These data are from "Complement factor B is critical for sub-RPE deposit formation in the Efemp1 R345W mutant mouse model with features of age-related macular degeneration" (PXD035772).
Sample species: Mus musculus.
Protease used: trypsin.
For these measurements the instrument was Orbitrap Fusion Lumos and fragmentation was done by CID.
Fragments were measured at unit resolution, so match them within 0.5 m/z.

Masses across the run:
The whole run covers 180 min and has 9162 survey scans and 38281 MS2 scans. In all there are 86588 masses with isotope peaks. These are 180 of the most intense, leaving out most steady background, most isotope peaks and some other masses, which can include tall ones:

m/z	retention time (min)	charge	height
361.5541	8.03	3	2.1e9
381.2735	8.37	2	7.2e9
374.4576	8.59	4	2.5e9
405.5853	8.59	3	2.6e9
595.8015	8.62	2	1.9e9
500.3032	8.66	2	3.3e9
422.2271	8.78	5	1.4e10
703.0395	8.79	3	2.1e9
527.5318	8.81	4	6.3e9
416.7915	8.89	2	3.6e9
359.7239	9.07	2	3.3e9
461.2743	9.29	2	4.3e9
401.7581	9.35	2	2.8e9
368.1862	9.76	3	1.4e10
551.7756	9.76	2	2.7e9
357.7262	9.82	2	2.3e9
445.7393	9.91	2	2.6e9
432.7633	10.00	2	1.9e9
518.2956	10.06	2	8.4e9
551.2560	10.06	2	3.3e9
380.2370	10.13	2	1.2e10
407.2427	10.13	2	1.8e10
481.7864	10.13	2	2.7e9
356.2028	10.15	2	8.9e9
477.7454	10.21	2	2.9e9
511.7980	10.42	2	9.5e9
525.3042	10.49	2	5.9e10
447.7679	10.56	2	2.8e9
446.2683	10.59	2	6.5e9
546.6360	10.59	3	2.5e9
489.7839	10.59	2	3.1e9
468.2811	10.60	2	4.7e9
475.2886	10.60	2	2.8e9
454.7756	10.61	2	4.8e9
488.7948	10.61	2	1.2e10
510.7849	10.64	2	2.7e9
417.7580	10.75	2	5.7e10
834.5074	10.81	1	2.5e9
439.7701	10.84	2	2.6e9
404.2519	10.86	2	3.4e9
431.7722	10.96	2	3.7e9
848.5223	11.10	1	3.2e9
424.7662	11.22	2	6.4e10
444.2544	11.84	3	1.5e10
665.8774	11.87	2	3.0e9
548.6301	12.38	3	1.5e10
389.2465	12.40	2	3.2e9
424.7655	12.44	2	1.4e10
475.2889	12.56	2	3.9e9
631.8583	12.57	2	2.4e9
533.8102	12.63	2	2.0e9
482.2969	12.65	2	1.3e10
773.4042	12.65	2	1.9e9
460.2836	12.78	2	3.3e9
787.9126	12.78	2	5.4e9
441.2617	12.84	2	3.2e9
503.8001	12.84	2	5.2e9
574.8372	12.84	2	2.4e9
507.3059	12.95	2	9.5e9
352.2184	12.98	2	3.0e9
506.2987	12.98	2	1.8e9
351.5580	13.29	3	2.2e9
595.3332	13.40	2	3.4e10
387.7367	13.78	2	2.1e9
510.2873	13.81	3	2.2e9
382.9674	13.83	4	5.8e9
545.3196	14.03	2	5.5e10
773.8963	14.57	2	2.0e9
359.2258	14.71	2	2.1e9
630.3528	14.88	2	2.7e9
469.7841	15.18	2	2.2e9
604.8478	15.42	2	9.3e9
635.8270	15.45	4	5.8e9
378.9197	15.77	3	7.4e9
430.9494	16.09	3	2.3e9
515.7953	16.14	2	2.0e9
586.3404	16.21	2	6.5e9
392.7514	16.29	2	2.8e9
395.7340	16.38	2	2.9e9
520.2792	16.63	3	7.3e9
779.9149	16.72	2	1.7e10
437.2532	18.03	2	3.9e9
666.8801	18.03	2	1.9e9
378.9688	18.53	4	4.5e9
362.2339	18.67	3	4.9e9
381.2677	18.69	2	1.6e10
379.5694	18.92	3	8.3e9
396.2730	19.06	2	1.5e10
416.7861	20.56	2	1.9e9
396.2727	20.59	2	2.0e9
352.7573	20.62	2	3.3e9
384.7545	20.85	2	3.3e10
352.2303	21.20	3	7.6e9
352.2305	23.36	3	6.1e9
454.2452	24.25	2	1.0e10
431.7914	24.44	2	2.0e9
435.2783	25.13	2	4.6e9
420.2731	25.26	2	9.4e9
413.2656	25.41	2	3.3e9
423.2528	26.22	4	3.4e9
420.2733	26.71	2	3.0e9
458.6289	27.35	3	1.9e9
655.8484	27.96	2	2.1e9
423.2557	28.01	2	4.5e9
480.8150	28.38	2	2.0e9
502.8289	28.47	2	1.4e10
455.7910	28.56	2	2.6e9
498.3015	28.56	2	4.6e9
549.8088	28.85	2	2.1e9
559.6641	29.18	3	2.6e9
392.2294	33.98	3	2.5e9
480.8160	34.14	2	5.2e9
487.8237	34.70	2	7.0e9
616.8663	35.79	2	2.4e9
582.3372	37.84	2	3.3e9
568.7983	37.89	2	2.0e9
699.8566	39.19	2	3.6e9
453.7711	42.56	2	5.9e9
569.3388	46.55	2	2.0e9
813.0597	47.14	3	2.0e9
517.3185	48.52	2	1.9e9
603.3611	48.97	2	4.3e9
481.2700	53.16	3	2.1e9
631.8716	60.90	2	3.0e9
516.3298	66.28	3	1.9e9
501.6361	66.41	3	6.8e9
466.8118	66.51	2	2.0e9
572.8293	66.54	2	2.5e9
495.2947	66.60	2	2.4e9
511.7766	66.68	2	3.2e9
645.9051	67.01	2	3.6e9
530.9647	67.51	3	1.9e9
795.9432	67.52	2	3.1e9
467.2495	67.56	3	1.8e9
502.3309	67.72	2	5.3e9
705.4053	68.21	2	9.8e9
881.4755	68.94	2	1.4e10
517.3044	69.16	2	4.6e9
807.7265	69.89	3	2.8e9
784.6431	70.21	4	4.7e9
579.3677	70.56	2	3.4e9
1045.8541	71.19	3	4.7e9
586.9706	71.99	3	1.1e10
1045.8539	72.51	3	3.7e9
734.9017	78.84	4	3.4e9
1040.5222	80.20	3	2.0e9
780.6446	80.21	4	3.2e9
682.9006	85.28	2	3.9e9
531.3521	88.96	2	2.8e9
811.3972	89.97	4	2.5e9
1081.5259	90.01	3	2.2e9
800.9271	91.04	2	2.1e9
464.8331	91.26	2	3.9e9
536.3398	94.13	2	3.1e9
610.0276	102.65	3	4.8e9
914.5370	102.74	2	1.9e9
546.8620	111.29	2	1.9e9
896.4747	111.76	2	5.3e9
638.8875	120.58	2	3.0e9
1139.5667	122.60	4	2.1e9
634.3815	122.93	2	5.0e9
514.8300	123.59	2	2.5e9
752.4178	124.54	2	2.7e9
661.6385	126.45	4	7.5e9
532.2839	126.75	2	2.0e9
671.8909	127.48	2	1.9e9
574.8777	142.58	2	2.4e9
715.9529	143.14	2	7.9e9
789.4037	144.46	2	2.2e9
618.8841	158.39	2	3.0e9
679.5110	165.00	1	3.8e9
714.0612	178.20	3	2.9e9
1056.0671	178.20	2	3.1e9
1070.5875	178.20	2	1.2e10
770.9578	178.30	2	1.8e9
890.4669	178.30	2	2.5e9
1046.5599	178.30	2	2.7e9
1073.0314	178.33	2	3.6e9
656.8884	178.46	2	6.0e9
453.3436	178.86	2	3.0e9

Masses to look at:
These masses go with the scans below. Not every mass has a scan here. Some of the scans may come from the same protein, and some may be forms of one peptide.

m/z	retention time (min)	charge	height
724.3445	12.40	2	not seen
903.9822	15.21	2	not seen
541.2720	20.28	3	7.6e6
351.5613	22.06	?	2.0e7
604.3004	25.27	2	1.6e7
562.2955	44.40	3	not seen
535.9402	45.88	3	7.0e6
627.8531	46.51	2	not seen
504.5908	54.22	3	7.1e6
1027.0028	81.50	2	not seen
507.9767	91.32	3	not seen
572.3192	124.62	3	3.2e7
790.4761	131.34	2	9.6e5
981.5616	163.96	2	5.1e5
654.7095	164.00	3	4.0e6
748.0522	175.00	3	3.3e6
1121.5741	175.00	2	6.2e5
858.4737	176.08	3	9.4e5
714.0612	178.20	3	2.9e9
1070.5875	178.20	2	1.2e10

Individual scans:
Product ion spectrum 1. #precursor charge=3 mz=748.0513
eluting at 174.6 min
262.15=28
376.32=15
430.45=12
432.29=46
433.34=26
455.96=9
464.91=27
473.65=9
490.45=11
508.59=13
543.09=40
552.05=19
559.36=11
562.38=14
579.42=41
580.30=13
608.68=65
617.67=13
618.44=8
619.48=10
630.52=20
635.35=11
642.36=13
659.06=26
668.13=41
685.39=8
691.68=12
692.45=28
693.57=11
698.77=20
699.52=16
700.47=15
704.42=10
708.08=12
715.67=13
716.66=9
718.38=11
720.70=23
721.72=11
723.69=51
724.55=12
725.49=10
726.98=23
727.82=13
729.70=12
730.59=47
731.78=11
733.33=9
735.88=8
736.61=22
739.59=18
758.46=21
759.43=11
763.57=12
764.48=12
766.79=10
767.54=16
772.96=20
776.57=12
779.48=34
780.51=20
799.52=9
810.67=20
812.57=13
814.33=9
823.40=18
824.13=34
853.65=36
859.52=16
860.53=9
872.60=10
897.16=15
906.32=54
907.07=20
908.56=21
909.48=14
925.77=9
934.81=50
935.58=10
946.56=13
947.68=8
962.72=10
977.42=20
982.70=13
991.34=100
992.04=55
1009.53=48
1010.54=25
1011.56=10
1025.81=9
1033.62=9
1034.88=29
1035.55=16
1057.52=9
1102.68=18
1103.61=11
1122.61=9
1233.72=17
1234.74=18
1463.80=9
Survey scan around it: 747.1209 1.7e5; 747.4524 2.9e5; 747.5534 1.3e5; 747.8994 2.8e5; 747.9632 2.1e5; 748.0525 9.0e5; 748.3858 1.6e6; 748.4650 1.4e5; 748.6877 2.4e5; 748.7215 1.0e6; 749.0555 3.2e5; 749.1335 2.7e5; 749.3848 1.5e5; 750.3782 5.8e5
Ranking: {"(tmt)-ESLAQTSSSITESLM(ox)GISR": "99%"}
Protein: Vesicle transport protein SEC20 (Bnip1, Q6QD59)
Fragment annotation:
m/z 262.15: y(2)
m/z 432.29: y(4)
m/z 559.36: b(3)
m/z 579.42: y(5)
m/z 580.30: y(5) 13C
m/z 608.68: b(10)-H2O++
m/z 617.67: b(10)++
m/z 659.06: b(11)-H2O++
m/z 668.13: b(11)++
m/z 692.45: y(6)
m/z 693.57: y(6) 13C
m/z 723.69: b(12)-H2O++
m/z 758.46: b(5)
m/z 759.43: b(5) 13C
m/z 779.48: y(7)
m/z 780.51: y(7) 13C
m/z 859.52: b(6)
m/z 860.53: b(6) 13C
m/z 897.16: b(15)-H2O++
m/z 906.32: b(15)++
m/z 908.56: y(8)
m/z 909.48: y(8) 13C
m/z 934.81: b(16)++
m/z 946.56: b(7)
m/z 947.68: b(7) 13C
m/z 991.34: b(17)++
m/z 1009.53: y(9)
m/z 1010.54: y(9) 13C
m/z 1033.62: b(8)
m/z 1122.61: y(10)
m/z 1233.72: b(10)
m/z 1463.80: b(12)

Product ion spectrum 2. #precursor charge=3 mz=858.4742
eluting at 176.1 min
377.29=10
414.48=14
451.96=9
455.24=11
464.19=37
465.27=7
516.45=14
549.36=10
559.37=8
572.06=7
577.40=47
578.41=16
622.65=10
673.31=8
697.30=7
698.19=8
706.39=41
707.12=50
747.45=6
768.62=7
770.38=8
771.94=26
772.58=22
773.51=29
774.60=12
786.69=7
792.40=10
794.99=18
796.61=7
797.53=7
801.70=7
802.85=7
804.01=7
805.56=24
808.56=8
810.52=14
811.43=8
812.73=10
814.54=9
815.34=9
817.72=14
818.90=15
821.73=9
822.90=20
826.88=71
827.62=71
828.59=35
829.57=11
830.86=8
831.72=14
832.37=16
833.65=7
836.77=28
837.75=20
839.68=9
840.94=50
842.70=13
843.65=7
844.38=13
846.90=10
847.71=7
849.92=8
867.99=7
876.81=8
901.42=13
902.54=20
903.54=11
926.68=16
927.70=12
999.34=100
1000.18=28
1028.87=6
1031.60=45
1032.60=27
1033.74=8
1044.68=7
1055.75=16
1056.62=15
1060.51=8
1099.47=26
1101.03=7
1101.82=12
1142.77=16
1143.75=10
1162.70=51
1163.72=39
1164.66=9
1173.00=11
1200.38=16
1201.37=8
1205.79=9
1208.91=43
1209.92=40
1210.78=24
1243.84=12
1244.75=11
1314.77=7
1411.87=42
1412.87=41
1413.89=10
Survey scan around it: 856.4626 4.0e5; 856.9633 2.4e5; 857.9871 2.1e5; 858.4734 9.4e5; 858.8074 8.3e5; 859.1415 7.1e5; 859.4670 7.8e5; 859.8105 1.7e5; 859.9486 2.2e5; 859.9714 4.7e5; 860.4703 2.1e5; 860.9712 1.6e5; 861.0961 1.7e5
Ranking: {"(tmt)-FSLPVEEMPATSEVPK(tmt)PTR": "99%"}
Protein: Nesprin-2 (Syne2, Q6ZWQ0)
Fragment annotation:
m/z 377.29: b(1)
m/z 414.48: y(5)++
m/z 464.19: b(2) or y(6)++
m/z 549.36: a(3)
m/z 559.37: b(3)-H2O
m/z 572.06: y(8)++
m/z 577.40: b(3)
m/z 578.41: b(3) 13C
m/z 622.65: y(9)++
m/z 706.39: y(11)++
m/z 771.94: y(12)++
m/z 773.51: b(5)
m/z 774.60: b(5) 13C
m/z 810.52: y(5)-NH3
m/z 811.43: y(5)-NH3 13C
m/z 827.62: y(5)
m/z 828.59: y(5) 13C
m/z 836.77: y(13)++
m/z 902.54: b(6)
m/z 903.54: b(6) 13C
m/z 926.68: y(6)
m/z 999.34: y(16)++
m/z 1031.60: b(7)
m/z 1032.60: b(7) 13C
m/z 1055.75: y(7) or y(17)++
m/z 1099.47: y(18)++
m/z 1101.03: b(16)++
m/z 1142.77: y(8)
m/z 1143.75: y(8) 13C
m/z 1162.70: b(8)
m/z 1163.72: b(8) 13C
m/z 1200.38: b(18)++
m/z 1243.84: y(9)
m/z 1244.75: y(9) 13C
m/z 1314.77: y(10)
m/z 1411.87: y(11)
m/z 1412.87: y(11) 13C

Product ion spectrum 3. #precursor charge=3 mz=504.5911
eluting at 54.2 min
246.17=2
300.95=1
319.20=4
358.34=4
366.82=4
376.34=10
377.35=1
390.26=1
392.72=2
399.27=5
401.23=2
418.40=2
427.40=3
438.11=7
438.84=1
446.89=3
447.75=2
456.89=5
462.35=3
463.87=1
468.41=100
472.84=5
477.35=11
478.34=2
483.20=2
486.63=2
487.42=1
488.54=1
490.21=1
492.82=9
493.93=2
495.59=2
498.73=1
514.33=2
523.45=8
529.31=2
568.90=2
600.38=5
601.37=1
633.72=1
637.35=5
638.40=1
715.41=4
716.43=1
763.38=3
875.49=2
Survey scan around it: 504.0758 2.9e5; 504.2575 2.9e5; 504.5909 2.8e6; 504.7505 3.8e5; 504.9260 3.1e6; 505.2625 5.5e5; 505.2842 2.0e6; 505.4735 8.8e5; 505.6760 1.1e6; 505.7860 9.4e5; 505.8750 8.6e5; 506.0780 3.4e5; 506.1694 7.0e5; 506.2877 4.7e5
Ranking: {"(tmt)-GELADC(cam)C(cam)TK(tmt)": "99%"}
Protein: Albumin (Alb, P07724)
Fragment annotation:
m/z 319.20: y(3)++
m/z 376.34: y(1)
m/z 377.35: y(1) 13C
m/z 456.89: y(5)++
m/z 477.35: y(2)
m/z 478.34: y(2) 13C
m/z 568.90: b(8)++
m/z 600.38: b(4)
m/z 601.37: b(4) 13C
m/z 637.35: y(3)
m/z 638.40: y(3) 13C
m/z 715.41: b(5)
m/z 716.43: b(5) 13C

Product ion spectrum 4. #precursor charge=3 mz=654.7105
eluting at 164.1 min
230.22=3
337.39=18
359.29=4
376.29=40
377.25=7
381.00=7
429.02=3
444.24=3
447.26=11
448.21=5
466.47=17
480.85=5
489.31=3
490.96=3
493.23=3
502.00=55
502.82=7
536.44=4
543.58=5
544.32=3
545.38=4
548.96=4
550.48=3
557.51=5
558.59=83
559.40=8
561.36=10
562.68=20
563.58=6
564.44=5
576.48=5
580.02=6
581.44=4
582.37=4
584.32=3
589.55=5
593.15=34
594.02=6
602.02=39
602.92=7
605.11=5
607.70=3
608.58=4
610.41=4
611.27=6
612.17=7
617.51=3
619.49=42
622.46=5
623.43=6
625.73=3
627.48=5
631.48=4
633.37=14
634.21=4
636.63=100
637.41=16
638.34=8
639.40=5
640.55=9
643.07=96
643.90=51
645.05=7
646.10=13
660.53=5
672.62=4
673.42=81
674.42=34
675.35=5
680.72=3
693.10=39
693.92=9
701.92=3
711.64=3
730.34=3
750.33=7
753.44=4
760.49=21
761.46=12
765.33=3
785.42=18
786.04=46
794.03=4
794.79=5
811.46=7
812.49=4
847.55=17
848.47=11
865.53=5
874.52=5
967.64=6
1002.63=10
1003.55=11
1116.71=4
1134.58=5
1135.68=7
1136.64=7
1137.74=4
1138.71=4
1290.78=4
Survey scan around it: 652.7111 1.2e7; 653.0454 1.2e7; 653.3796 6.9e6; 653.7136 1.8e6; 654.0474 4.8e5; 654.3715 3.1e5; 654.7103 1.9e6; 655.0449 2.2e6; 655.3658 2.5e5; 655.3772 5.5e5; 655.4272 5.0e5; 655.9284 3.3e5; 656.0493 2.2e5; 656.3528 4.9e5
Ranking: {"(tmt)-SLTETLGAISSPEAK(tmt)": "99%"}
Protein: Nesprin-2 (Syne2, Q6ZWQ0)
Fragment annotation:
m/z 337.39: y(4)++
m/z 359.29: y(1)-NH3
m/z 376.29: y(1)
m/z 377.25: y(1) 13C
m/z 447.26: y(2)
m/z 466.47: b(7)++
m/z 480.85: y(7)++
m/z 502.00: b(8)++
m/z 558.59: b(9)++
m/z 576.48: y(3)
m/z 602.02: b(10)++
m/z 636.63: b(11)-H2O++
m/z 643.07: y(11)-H2O++
m/z 660.53: b(4)
m/z 673.42: y(4)
m/z 674.42: y(4) 13C
m/z 760.49: y(5)
m/z 785.42: b(14)-H2O++ or b(14)-NH3++
m/z 847.55: y(6)
m/z 848.47: y(6) 13C
m/z 874.52: b(6)
m/z 1002.63: b(8)

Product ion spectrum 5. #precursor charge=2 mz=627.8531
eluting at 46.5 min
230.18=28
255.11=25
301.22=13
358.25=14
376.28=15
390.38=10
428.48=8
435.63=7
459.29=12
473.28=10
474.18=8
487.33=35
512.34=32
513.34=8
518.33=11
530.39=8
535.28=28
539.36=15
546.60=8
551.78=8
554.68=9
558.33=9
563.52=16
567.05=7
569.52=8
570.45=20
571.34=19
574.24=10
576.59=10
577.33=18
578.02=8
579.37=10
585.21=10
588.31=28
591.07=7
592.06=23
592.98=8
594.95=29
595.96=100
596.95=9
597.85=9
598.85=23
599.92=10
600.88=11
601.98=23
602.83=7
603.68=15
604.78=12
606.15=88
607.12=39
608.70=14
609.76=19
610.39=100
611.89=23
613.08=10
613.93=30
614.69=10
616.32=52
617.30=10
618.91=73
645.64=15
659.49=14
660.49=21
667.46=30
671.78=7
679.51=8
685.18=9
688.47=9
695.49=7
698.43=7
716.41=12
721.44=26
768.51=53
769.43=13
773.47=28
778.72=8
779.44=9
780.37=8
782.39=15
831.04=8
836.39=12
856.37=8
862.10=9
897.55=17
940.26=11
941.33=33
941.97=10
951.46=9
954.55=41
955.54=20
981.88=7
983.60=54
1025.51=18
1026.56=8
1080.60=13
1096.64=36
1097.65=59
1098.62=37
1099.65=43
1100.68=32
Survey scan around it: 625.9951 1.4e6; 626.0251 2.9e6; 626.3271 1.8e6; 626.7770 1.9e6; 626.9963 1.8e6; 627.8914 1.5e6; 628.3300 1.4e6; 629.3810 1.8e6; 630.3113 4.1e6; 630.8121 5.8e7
Ranking: {"(tmt)-AGETGAGPLPR": "99%"}
Protein: Dystrophia myotonica WD repeat-containing protein (Dmwd, Q08274)
Fragment annotation:
m/z 301.22: b(1)
m/z 358.25: b(2)
m/z 459.29: a(3)
m/z 487.33: b(3)
m/z 539.36: y(5)
m/z 570.45: b(4)-H2O
m/z 588.31: b(4)
m/z 610.39: y(6)
m/z 618.91: parent-H2O++
m/z 667.46: y(7)
m/z 698.43: b(6)-H2O
m/z 716.41: b(6)
m/z 768.51: y(8)
m/z 769.43: y(8) 13C
m/z 773.47: b(7)
m/z 897.55: y(9)
m/z 954.55: y(10)
m/z 955.54: y(10) 13C
m/z 983.60: b(9)
m/z 1080.60: b(10)

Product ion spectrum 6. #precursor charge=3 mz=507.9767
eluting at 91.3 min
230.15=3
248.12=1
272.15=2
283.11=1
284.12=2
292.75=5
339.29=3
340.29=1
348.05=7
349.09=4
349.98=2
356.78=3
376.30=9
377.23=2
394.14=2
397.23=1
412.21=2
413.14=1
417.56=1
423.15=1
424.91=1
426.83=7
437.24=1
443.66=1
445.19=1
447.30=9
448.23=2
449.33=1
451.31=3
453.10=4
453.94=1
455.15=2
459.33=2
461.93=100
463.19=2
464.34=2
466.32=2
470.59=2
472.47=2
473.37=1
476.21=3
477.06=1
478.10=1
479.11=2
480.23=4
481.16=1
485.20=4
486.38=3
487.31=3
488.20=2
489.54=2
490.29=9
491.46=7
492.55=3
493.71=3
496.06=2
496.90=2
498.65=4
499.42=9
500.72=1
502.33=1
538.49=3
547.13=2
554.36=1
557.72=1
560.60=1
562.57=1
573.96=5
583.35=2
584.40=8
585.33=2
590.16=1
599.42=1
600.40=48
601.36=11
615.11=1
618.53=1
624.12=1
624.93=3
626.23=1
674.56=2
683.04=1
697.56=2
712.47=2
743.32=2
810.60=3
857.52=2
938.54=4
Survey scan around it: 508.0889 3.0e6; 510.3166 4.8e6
Ranking: {"(tmt)-LAADPLQHAK(tmt)": "99%"}
Protein: Nesprin-2 (Syne2, Q6ZWQ0)
Fragment annotation:
m/z 292.75: y(3)++
m/z 356.78: y(4)++
m/z 376.30: y(1)
m/z 377.23: y(1) 13C
m/z 447.30: y(2)
m/z 448.23: y(2) 13C
m/z 461.93: y(6)++
m/z 538.49: b(8)++
m/z 573.96: b(9)++
m/z 584.40: y(3)
m/z 585.33: y(3) 13C
m/z 600.40: b(4)
m/z 601.36: b(4) 13C
m/z 810.60: b(6)
m/z 938.54: b(7)

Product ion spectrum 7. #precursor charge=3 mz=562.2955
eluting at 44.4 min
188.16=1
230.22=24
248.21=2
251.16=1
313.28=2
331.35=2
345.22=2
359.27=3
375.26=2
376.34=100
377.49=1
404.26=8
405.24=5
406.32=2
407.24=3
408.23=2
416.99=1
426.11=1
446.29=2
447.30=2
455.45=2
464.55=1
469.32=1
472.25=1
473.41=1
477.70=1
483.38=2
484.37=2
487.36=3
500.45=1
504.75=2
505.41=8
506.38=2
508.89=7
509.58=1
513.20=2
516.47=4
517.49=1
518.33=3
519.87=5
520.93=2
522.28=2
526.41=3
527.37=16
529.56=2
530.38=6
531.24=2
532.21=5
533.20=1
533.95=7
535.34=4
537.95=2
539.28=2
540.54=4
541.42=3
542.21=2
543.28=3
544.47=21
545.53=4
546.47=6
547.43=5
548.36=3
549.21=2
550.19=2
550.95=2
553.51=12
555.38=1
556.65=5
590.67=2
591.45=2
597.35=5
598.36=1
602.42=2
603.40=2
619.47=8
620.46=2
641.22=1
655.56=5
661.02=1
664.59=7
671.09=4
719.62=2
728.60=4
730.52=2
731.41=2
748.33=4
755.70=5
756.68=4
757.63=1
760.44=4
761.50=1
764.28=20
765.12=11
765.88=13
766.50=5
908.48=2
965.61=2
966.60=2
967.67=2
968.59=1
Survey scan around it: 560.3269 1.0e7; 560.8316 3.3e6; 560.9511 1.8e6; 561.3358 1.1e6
Ranking: {"(tmt)-DRLYC(cam)ENEK(tmt)": "99%"}
Protein: Isoleucine--tRNA ligase, mitochondrial (Iars2, Q8BIJ6)
Fragment annotation:
m/z 359.27: y(1)-NH3
m/z 376.34: y(1)
m/z 377.49: y(1) 13C
m/z 487.36: y(2)-H2O
m/z 505.41: y(2)
m/z 506.38: y(2) 13C
m/z 527.37: y(6)-H2O++
m/z 533.95: b(6)++
m/z 619.47: y(3)
m/z 620.46: y(3) 13C
m/z 655.56: b(8)++
m/z 671.09: y(8)++
m/z 748.33: y(4)

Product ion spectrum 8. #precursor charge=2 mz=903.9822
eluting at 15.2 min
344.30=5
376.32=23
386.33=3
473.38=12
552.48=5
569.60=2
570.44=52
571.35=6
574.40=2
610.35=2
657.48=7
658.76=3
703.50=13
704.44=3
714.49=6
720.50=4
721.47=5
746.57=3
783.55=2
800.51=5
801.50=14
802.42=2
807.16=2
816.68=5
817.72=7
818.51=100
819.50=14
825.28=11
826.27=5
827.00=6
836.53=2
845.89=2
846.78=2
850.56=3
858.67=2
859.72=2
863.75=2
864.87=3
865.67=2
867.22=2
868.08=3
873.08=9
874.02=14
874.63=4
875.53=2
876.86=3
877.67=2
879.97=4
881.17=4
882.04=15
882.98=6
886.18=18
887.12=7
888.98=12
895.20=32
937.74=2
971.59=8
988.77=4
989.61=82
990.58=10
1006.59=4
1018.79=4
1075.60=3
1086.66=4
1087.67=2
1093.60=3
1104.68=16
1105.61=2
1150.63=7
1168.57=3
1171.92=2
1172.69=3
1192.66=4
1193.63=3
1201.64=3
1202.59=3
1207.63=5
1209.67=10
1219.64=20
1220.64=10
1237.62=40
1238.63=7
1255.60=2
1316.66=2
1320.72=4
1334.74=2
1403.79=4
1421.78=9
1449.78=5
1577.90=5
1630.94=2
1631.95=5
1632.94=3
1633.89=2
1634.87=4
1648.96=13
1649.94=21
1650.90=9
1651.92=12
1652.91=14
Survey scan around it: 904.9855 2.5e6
Ranking: {"(tmt)-RTSEDTSSGSPPK(tmt)": "99%"}
Protein: Apoptosis inhibitor 5 (Api5, O35841)
Fragment annotation:
m/z 376.32: y(1)
m/z 386.33: b(1)
m/z 473.38: y(2)
m/z 552.48: y(3)-H2O
m/z 570.44: y(3)
m/z 571.35: y(3) 13C
m/z 574.40: b(3)
m/z 657.48: y(4)
m/z 703.50: b(4)
m/z 704.44: b(4) 13C
m/z 714.49: y(5)
m/z 783.55: y(6)-H2O
m/z 800.51: b(5)-H2O
m/z 801.50: y(6)
m/z 802.42: y(6) 13C
m/z 818.51: b(5)
m/z 819.50: b(5) 13C
m/z 895.20: parent-H2O++
m/z 971.59: y(8)-H2O
m/z 989.61: y(8)
m/z 990.58: y(8) 13C
m/z 1006.59: b(7)
m/z 1075.60: b(8)-H2O
m/z 1086.66: y(9)-H2O
m/z 1093.60: b(8)
m/z 1104.68: y(9)
m/z 1105.61: y(9) 13C
m/z 1150.63: b(9)
m/z 1209.67: a(10)
m/z 1219.64: b(10)-H2O
m/z 1237.62: b(10)
m/z 1238.63: b(10) 13C
m/z 1316.66: b(11)-H2O
m/z 1320.72: y(11)
m/z 1334.74: b(11)
m/z 1421.78: y(12)

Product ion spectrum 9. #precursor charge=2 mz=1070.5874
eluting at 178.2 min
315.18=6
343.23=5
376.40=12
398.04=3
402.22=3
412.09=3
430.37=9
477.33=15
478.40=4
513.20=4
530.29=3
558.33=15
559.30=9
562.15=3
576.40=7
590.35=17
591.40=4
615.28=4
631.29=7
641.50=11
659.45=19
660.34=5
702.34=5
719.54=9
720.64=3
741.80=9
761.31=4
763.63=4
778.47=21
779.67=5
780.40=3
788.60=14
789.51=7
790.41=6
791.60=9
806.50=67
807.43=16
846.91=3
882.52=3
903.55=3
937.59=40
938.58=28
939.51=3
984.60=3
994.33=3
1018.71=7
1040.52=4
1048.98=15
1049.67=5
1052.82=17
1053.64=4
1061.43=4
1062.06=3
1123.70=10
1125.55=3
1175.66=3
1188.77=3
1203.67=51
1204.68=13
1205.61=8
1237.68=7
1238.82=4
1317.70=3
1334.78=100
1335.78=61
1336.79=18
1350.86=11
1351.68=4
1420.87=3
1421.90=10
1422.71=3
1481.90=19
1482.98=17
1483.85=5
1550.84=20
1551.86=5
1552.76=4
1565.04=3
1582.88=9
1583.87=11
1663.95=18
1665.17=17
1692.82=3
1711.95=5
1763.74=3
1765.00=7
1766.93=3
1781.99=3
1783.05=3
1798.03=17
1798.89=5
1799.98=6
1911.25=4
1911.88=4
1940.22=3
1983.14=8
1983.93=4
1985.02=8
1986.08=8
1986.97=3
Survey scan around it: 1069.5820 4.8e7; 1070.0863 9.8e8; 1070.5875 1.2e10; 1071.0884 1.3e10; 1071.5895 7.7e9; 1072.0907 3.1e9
Ranking: {"(tmt)-LSQTFPNADFAEITK(tmt)": "99%"}
Protein: Albumin (Alb, P07724)
Fragment annotation:
m/z 343.23: b(1)
m/z 376.40: y(1)
m/z 430.37: b(2)
m/z 477.33: y(2)
m/z 478.40: y(2) 13C
m/z 558.33: b(3)
m/z 590.35: y(3)
m/z 591.40: y(3) 13C
m/z 641.50: b(4)-H2O
m/z 659.45: b(4)
m/z 660.34: b(4) 13C
m/z 719.54: y(4)
m/z 720.64: y(4) 13C
m/z 741.80: y(11)++
m/z 778.47: a(5)
m/z 788.60: b(5)-H2O
m/z 806.50: b(5)
m/z 807.43: b(5) 13C
m/z 903.55: b(6)
m/z 937.59: y(6)
m/z 938.58: y(6) 13C
m/z 1052.82: y(7)
m/z 1053.64: y(7) 13C
m/z 1123.70: y(8)
m/z 1175.66: a(9)
m/z 1203.67: b(9)
m/z 1204.68: b(9) 13C
m/z 1237.68: y(9)
m/z 1238.82: y(9) 13C
m/z 1317.70: y(10)-NH3
m/z 1334.78: y(10)
m/z 1335.78: y(10) 13C
m/z 1350.86: b(10)
m/z 1351.68: b(10) 13C
m/z 1421.90: b(11)
m/z 1422.71: b(11) 13C
m/z 1481.90: y(11)
m/z 1482.98: y(11) 13C
m/z 1550.84: b(12)
m/z 1551.86: b(12) 13C
m/z 1582.88: y(12)
m/z 1663.95: b(13)
m/z 1765.00: b(14)
m/z 1798.03: y(14)
m/z 1798.89: y(14) 13C

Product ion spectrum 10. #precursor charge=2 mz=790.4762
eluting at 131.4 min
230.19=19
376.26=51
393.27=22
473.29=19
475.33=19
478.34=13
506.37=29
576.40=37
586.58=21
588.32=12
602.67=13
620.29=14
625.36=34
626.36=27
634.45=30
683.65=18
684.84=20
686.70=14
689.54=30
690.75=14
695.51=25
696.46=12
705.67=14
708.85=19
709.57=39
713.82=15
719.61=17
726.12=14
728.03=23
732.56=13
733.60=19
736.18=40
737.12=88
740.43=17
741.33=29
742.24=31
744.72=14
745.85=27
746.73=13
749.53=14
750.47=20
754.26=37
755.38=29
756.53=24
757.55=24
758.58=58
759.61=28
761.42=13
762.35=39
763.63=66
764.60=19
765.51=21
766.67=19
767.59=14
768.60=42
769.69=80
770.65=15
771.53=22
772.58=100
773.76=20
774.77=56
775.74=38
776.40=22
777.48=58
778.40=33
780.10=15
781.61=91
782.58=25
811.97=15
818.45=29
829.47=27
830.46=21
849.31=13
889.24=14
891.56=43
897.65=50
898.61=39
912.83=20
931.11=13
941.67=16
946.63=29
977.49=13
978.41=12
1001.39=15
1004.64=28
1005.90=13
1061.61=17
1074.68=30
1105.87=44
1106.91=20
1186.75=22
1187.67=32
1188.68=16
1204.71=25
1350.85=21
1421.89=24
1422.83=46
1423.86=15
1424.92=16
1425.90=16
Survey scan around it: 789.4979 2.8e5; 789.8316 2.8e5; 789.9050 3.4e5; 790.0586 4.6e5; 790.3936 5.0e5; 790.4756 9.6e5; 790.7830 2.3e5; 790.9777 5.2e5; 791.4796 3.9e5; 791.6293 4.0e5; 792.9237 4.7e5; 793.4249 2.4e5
Ranking: {"(tmt)-YLQQELTVK(tmt)": "99%"}
Protein: Coiled-coil domain-containing protein 186 (Ccdc186, Q8C9S4)
Fragment annotation:
m/z 376.26: y(1)
m/z 393.27: b(1)
m/z 475.33: y(2)
m/z 478.34: a(2)
m/z 506.37: b(2)
m/z 576.40: y(3)
m/z 634.45: b(3)
m/z 689.54: y(4)
m/z 762.35: b(4)
m/z 781.61: parent-H2O++
m/z 818.45: y(5)
m/z 891.56: b(5)
m/z 946.63: y(6)
m/z 1004.64: b(6)
m/z 1074.68: y(7)
m/z 1186.75: b(8)-H2O
m/z 1187.67: y(8)
m/z 1188.68: y(8) 13C
m/z 1204.71: b(8)

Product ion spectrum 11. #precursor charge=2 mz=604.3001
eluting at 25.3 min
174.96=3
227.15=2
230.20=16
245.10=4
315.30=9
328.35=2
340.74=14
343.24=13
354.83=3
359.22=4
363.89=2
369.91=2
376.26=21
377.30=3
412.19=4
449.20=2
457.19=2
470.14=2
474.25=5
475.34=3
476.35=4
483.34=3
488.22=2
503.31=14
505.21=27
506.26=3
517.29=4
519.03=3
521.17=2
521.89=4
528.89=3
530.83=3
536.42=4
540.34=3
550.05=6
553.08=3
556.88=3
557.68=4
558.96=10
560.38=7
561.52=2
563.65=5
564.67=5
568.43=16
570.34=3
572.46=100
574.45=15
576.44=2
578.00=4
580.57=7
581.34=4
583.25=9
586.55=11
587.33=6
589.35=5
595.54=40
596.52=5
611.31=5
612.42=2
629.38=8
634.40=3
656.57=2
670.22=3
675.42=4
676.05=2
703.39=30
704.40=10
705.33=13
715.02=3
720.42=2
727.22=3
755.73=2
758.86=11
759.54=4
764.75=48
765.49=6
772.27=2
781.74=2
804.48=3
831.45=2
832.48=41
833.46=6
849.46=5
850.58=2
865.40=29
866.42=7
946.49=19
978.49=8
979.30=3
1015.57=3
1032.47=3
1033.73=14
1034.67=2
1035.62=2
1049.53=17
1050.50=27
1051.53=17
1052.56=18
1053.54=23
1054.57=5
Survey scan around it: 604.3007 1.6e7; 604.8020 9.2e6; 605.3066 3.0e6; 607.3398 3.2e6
Ranking: {"(tmt)-LC(cam)AEENSR": "99%"}
Protein: Nesprin-2 (Syne2, Q6ZWQ0)
Fragment annotation:
m/z 315.30: a(1)
m/z 343.24: b(1)
m/z 359.22: y(3)-NH3
m/z 376.26: y(3)
m/z 377.30: y(3) 13C
m/z 488.22: y(4)-NH3
m/z 503.31: b(2)
m/z 505.21: y(4)
m/z 506.26: y(4) 13C
m/z 574.45: b(3)
m/z 595.54: parent-H2O++
m/z 634.40: y(5)
m/z 675.42: a(4)
m/z 703.39: b(4)
m/z 704.40: b(4) 13C
m/z 705.33: y(6)
m/z 804.48: a(5)
m/z 832.48: b(5)
m/z 833.46: b(5) 13C
m/z 865.40: y(7)
m/z 866.42: y(7) 13C
m/z 946.49: b(6)
m/z 1015.57: b(7)-H2O

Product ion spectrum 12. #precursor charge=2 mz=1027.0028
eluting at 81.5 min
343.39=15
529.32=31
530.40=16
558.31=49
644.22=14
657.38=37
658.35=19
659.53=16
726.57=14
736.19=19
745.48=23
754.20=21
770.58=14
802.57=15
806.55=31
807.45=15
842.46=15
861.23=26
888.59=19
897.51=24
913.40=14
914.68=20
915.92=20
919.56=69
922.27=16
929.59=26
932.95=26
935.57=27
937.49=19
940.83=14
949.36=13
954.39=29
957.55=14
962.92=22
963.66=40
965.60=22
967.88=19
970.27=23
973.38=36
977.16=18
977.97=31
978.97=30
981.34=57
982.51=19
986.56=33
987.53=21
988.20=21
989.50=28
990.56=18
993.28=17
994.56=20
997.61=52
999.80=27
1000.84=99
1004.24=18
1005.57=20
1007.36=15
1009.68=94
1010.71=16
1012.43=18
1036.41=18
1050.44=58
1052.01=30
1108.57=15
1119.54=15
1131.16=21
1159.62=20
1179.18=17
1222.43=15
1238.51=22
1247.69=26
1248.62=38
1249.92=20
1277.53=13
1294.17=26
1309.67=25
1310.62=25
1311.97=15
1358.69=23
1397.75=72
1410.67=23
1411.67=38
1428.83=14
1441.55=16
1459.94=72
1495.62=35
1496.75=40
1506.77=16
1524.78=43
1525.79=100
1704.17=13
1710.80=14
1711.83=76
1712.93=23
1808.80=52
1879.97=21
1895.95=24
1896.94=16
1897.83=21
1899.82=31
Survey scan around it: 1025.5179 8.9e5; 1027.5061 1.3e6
Ranking: {"(tmt)-ISQVSSGETEYNPGEAR": "99%"}
Protein: Neurobeachin-like protein 2 (Nbeal2, Q6ZQA0)
Fragment annotation:
m/z 343.39: b(1)
m/z 529.32: y(5)
m/z 558.31: b(3)
m/z 657.38: b(4)
m/z 658.35: b(4) 13C
m/z 806.55: y(7)
m/z 807.45: y(7) 13C
m/z 888.59: b(7)
m/z 935.57: y(8)
m/z 1036.41: y(9)
m/z 1222.43: y(11)
m/z 1247.69: b(10)
m/z 1309.67: y(12)
m/z 1310.62: y(12) 13C
m/z 1410.67: b(11)
m/z 1495.62: y(14)
m/z 1506.77: b(12)-H2O
m/z 1524.78: b(12)
m/z 1710.80: y(16)

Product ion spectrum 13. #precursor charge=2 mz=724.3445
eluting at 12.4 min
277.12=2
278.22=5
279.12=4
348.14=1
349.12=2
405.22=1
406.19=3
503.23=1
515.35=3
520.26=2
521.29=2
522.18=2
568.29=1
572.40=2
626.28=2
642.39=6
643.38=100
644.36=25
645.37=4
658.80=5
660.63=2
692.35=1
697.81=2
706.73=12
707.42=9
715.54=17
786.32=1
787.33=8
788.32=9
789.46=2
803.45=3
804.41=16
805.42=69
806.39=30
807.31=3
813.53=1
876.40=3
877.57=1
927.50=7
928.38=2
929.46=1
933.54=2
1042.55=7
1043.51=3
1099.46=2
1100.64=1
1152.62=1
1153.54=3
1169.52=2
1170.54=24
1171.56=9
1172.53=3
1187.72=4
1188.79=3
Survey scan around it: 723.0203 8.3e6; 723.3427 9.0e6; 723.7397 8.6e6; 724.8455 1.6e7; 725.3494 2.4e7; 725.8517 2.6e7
Ranking: none found

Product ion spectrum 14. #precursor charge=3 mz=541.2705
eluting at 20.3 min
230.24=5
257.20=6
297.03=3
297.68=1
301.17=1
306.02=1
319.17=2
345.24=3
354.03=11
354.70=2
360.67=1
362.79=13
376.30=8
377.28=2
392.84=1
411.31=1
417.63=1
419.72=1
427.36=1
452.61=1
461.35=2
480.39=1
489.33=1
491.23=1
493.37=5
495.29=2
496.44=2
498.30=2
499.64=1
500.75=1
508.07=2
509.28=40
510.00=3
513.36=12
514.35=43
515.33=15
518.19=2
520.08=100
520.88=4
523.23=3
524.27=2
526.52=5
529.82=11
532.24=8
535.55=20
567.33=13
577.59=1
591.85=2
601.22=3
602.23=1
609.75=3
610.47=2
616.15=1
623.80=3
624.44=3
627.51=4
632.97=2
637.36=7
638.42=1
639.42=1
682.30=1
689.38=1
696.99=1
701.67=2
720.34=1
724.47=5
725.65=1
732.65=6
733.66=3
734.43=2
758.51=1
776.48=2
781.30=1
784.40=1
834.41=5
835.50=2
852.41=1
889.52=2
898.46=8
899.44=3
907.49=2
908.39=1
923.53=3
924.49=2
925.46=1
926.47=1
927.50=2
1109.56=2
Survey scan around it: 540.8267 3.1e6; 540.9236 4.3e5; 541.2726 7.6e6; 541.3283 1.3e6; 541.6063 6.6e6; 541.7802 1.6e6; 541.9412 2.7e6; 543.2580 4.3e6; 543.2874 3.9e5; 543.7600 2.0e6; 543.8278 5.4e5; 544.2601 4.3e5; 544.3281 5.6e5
Ranking: {"(tmt)-DYEM(ox)NPNHK(tmt)": "99%"}
Protein: SAFB-like transcription modulator (Sltm, Q8CH25)
Fragment annotation:
m/z 257.20: y(2)++
m/z 345.24: b(1)
m/z 362.79: y(4)++
m/z 376.30: y(1)
m/z 377.28: y(1) 13C
m/z 493.37: y(6)++
m/z 498.30: b(6)++
m/z 513.36: y(2)
m/z 535.55: parent-H2O+++
m/z 610.47: y(3)-NH3
m/z 623.80: b(8)++
m/z 627.51: y(3)
m/z 637.36: b(3)
m/z 638.42: b(3) 13C
m/z 724.47: y(4)
m/z 725.65: y(4) 13C
m/z 898.46: b(5)
m/z 899.44: b(5) 13C

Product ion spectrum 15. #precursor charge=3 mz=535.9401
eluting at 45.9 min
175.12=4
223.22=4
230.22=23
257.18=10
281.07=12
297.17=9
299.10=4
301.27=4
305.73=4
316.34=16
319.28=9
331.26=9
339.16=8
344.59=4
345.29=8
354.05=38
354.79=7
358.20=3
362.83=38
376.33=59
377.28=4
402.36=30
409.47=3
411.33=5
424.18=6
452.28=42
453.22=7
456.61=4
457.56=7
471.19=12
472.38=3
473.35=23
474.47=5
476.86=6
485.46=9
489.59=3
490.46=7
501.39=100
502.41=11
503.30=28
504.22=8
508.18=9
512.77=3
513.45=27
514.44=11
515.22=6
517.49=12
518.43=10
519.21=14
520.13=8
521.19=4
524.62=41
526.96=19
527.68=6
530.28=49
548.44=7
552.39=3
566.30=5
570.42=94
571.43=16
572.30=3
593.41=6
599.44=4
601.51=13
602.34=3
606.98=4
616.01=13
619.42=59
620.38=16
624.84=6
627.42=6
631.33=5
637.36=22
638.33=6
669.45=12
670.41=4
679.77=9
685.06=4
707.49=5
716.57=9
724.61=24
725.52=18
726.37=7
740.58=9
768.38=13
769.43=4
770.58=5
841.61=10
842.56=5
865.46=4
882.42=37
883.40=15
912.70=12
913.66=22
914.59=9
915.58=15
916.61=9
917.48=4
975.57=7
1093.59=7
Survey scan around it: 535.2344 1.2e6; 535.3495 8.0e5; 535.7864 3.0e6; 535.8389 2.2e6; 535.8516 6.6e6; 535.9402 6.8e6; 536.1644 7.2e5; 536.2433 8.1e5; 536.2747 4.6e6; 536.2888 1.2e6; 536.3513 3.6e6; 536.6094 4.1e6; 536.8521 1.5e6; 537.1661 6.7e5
Against scan 14, this peptide measures about 15.99 Da lighter. Recurring here: that scan's b(1), b(3), y(1), y(2), y(2)++, y(3), y(4) and y(4)++. Shifted by that mass, divided by the ion's charge: that scan's b(5) to 882.42, b(8)++ to 616.01, y(6)++ to 485.46.
Ranking: {"(tmt)-DYEMNPNHK(tmt)": "99%"}
Protein: SAFB-like transcription modulator (Sltm, Q8CH25)
Fragment annotation:
m/z 257.18: y(2)++
m/z 345.29: b(1)
m/z 362.83: y(4)++
m/z 376.33: y(1)
m/z 377.28: y(1) 13C
m/z 485.46: y(6)++
m/z 508.18: b(2)
m/z 513.45: y(2)
m/z 514.44: y(2) 13C
m/z 530.28: parent-H2O+++
m/z 616.01: b(8)++
m/z 619.42: b(3)-H2O
m/z 620.38: b(3)-H2O 13C
m/z 627.42: y(3)
m/z 631.33: y(8)++
m/z 637.36: b(3)
m/z 638.33: b(3) 13C
m/z 707.49: y(4)-NH3
m/z 724.61: y(4)
m/z 768.38: b(4)
m/z 769.43: b(4) 13C
m/z 882.42: b(5)
m/z 883.40: b(5) 13C
m/z 1093.59: b(7)

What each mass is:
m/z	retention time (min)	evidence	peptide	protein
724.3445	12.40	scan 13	unknown	-
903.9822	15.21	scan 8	(tmt)-RTSEDTSSGSPPK(tmt)	Api5
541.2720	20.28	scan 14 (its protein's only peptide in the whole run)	(tmt)-DYEM(ox)NPNHK(tmt)	Sltm (rests on one peptide)
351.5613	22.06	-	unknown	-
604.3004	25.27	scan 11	(tmt)-LC(cam)AEENSR	Syne2
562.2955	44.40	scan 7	(tmt)-DRLYC(cam)ENEK(tmt)	Iars2
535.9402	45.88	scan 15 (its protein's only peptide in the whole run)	(tmt)-DYEMNPNHK(tmt)	Sltm (rests on one peptide)
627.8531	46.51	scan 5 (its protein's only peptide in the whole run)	(tmt)-AGETGAGPLPR	Dmwd (rests on one peptide)
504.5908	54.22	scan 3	(tmt)-GELADC(cam)C(cam)TK(tmt)	Alb
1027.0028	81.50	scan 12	(tmt)-ISQVSSGETEYNPGEAR	Nbeal2
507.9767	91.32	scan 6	(tmt)-LAADPLQHAK(tmt)	Syne2
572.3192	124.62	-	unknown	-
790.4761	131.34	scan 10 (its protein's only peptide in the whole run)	(tmt)-YLQQELTVK(tmt)	Ccdc186 (rests on one peptide)
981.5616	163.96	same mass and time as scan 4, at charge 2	(tmt)-SLTETLGAISSPEAK(tmt)	Syne2
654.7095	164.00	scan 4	(tmt)-SLTETLGAISSPEAK(tmt)	Syne2
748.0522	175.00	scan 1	(tmt)-ESLAQTSSSITESLM(ox)GISR	Bnip1
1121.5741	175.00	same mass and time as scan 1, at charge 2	(tmt)-ESLAQTSSSITESLM(ox)GISR	Bnip1
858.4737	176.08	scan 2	(tmt)-FSLPVEEMPATSEVPK(tmt)PTR	Syne2
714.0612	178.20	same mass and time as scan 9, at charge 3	(tmt)-LSQTFPNADFAEITK(tmt)	Alb
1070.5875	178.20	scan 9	(tmt)-LSQTFPNADFAEITK(tmt)	Alb

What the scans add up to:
- Scans 2, 4, 6 and 11: 4 peptides of Nesprin-2 (Syne2, Q6ZWQ0). These scans cover residues 2363-2381, 3116-3123, 3303-3317 and 4744-4753 of its 6874 residues.
- Scans 3 and 9: 2 peptides of Albumin (Alb, P07724). These scans cover residues 109-117 and 243-257 of its 608 residues.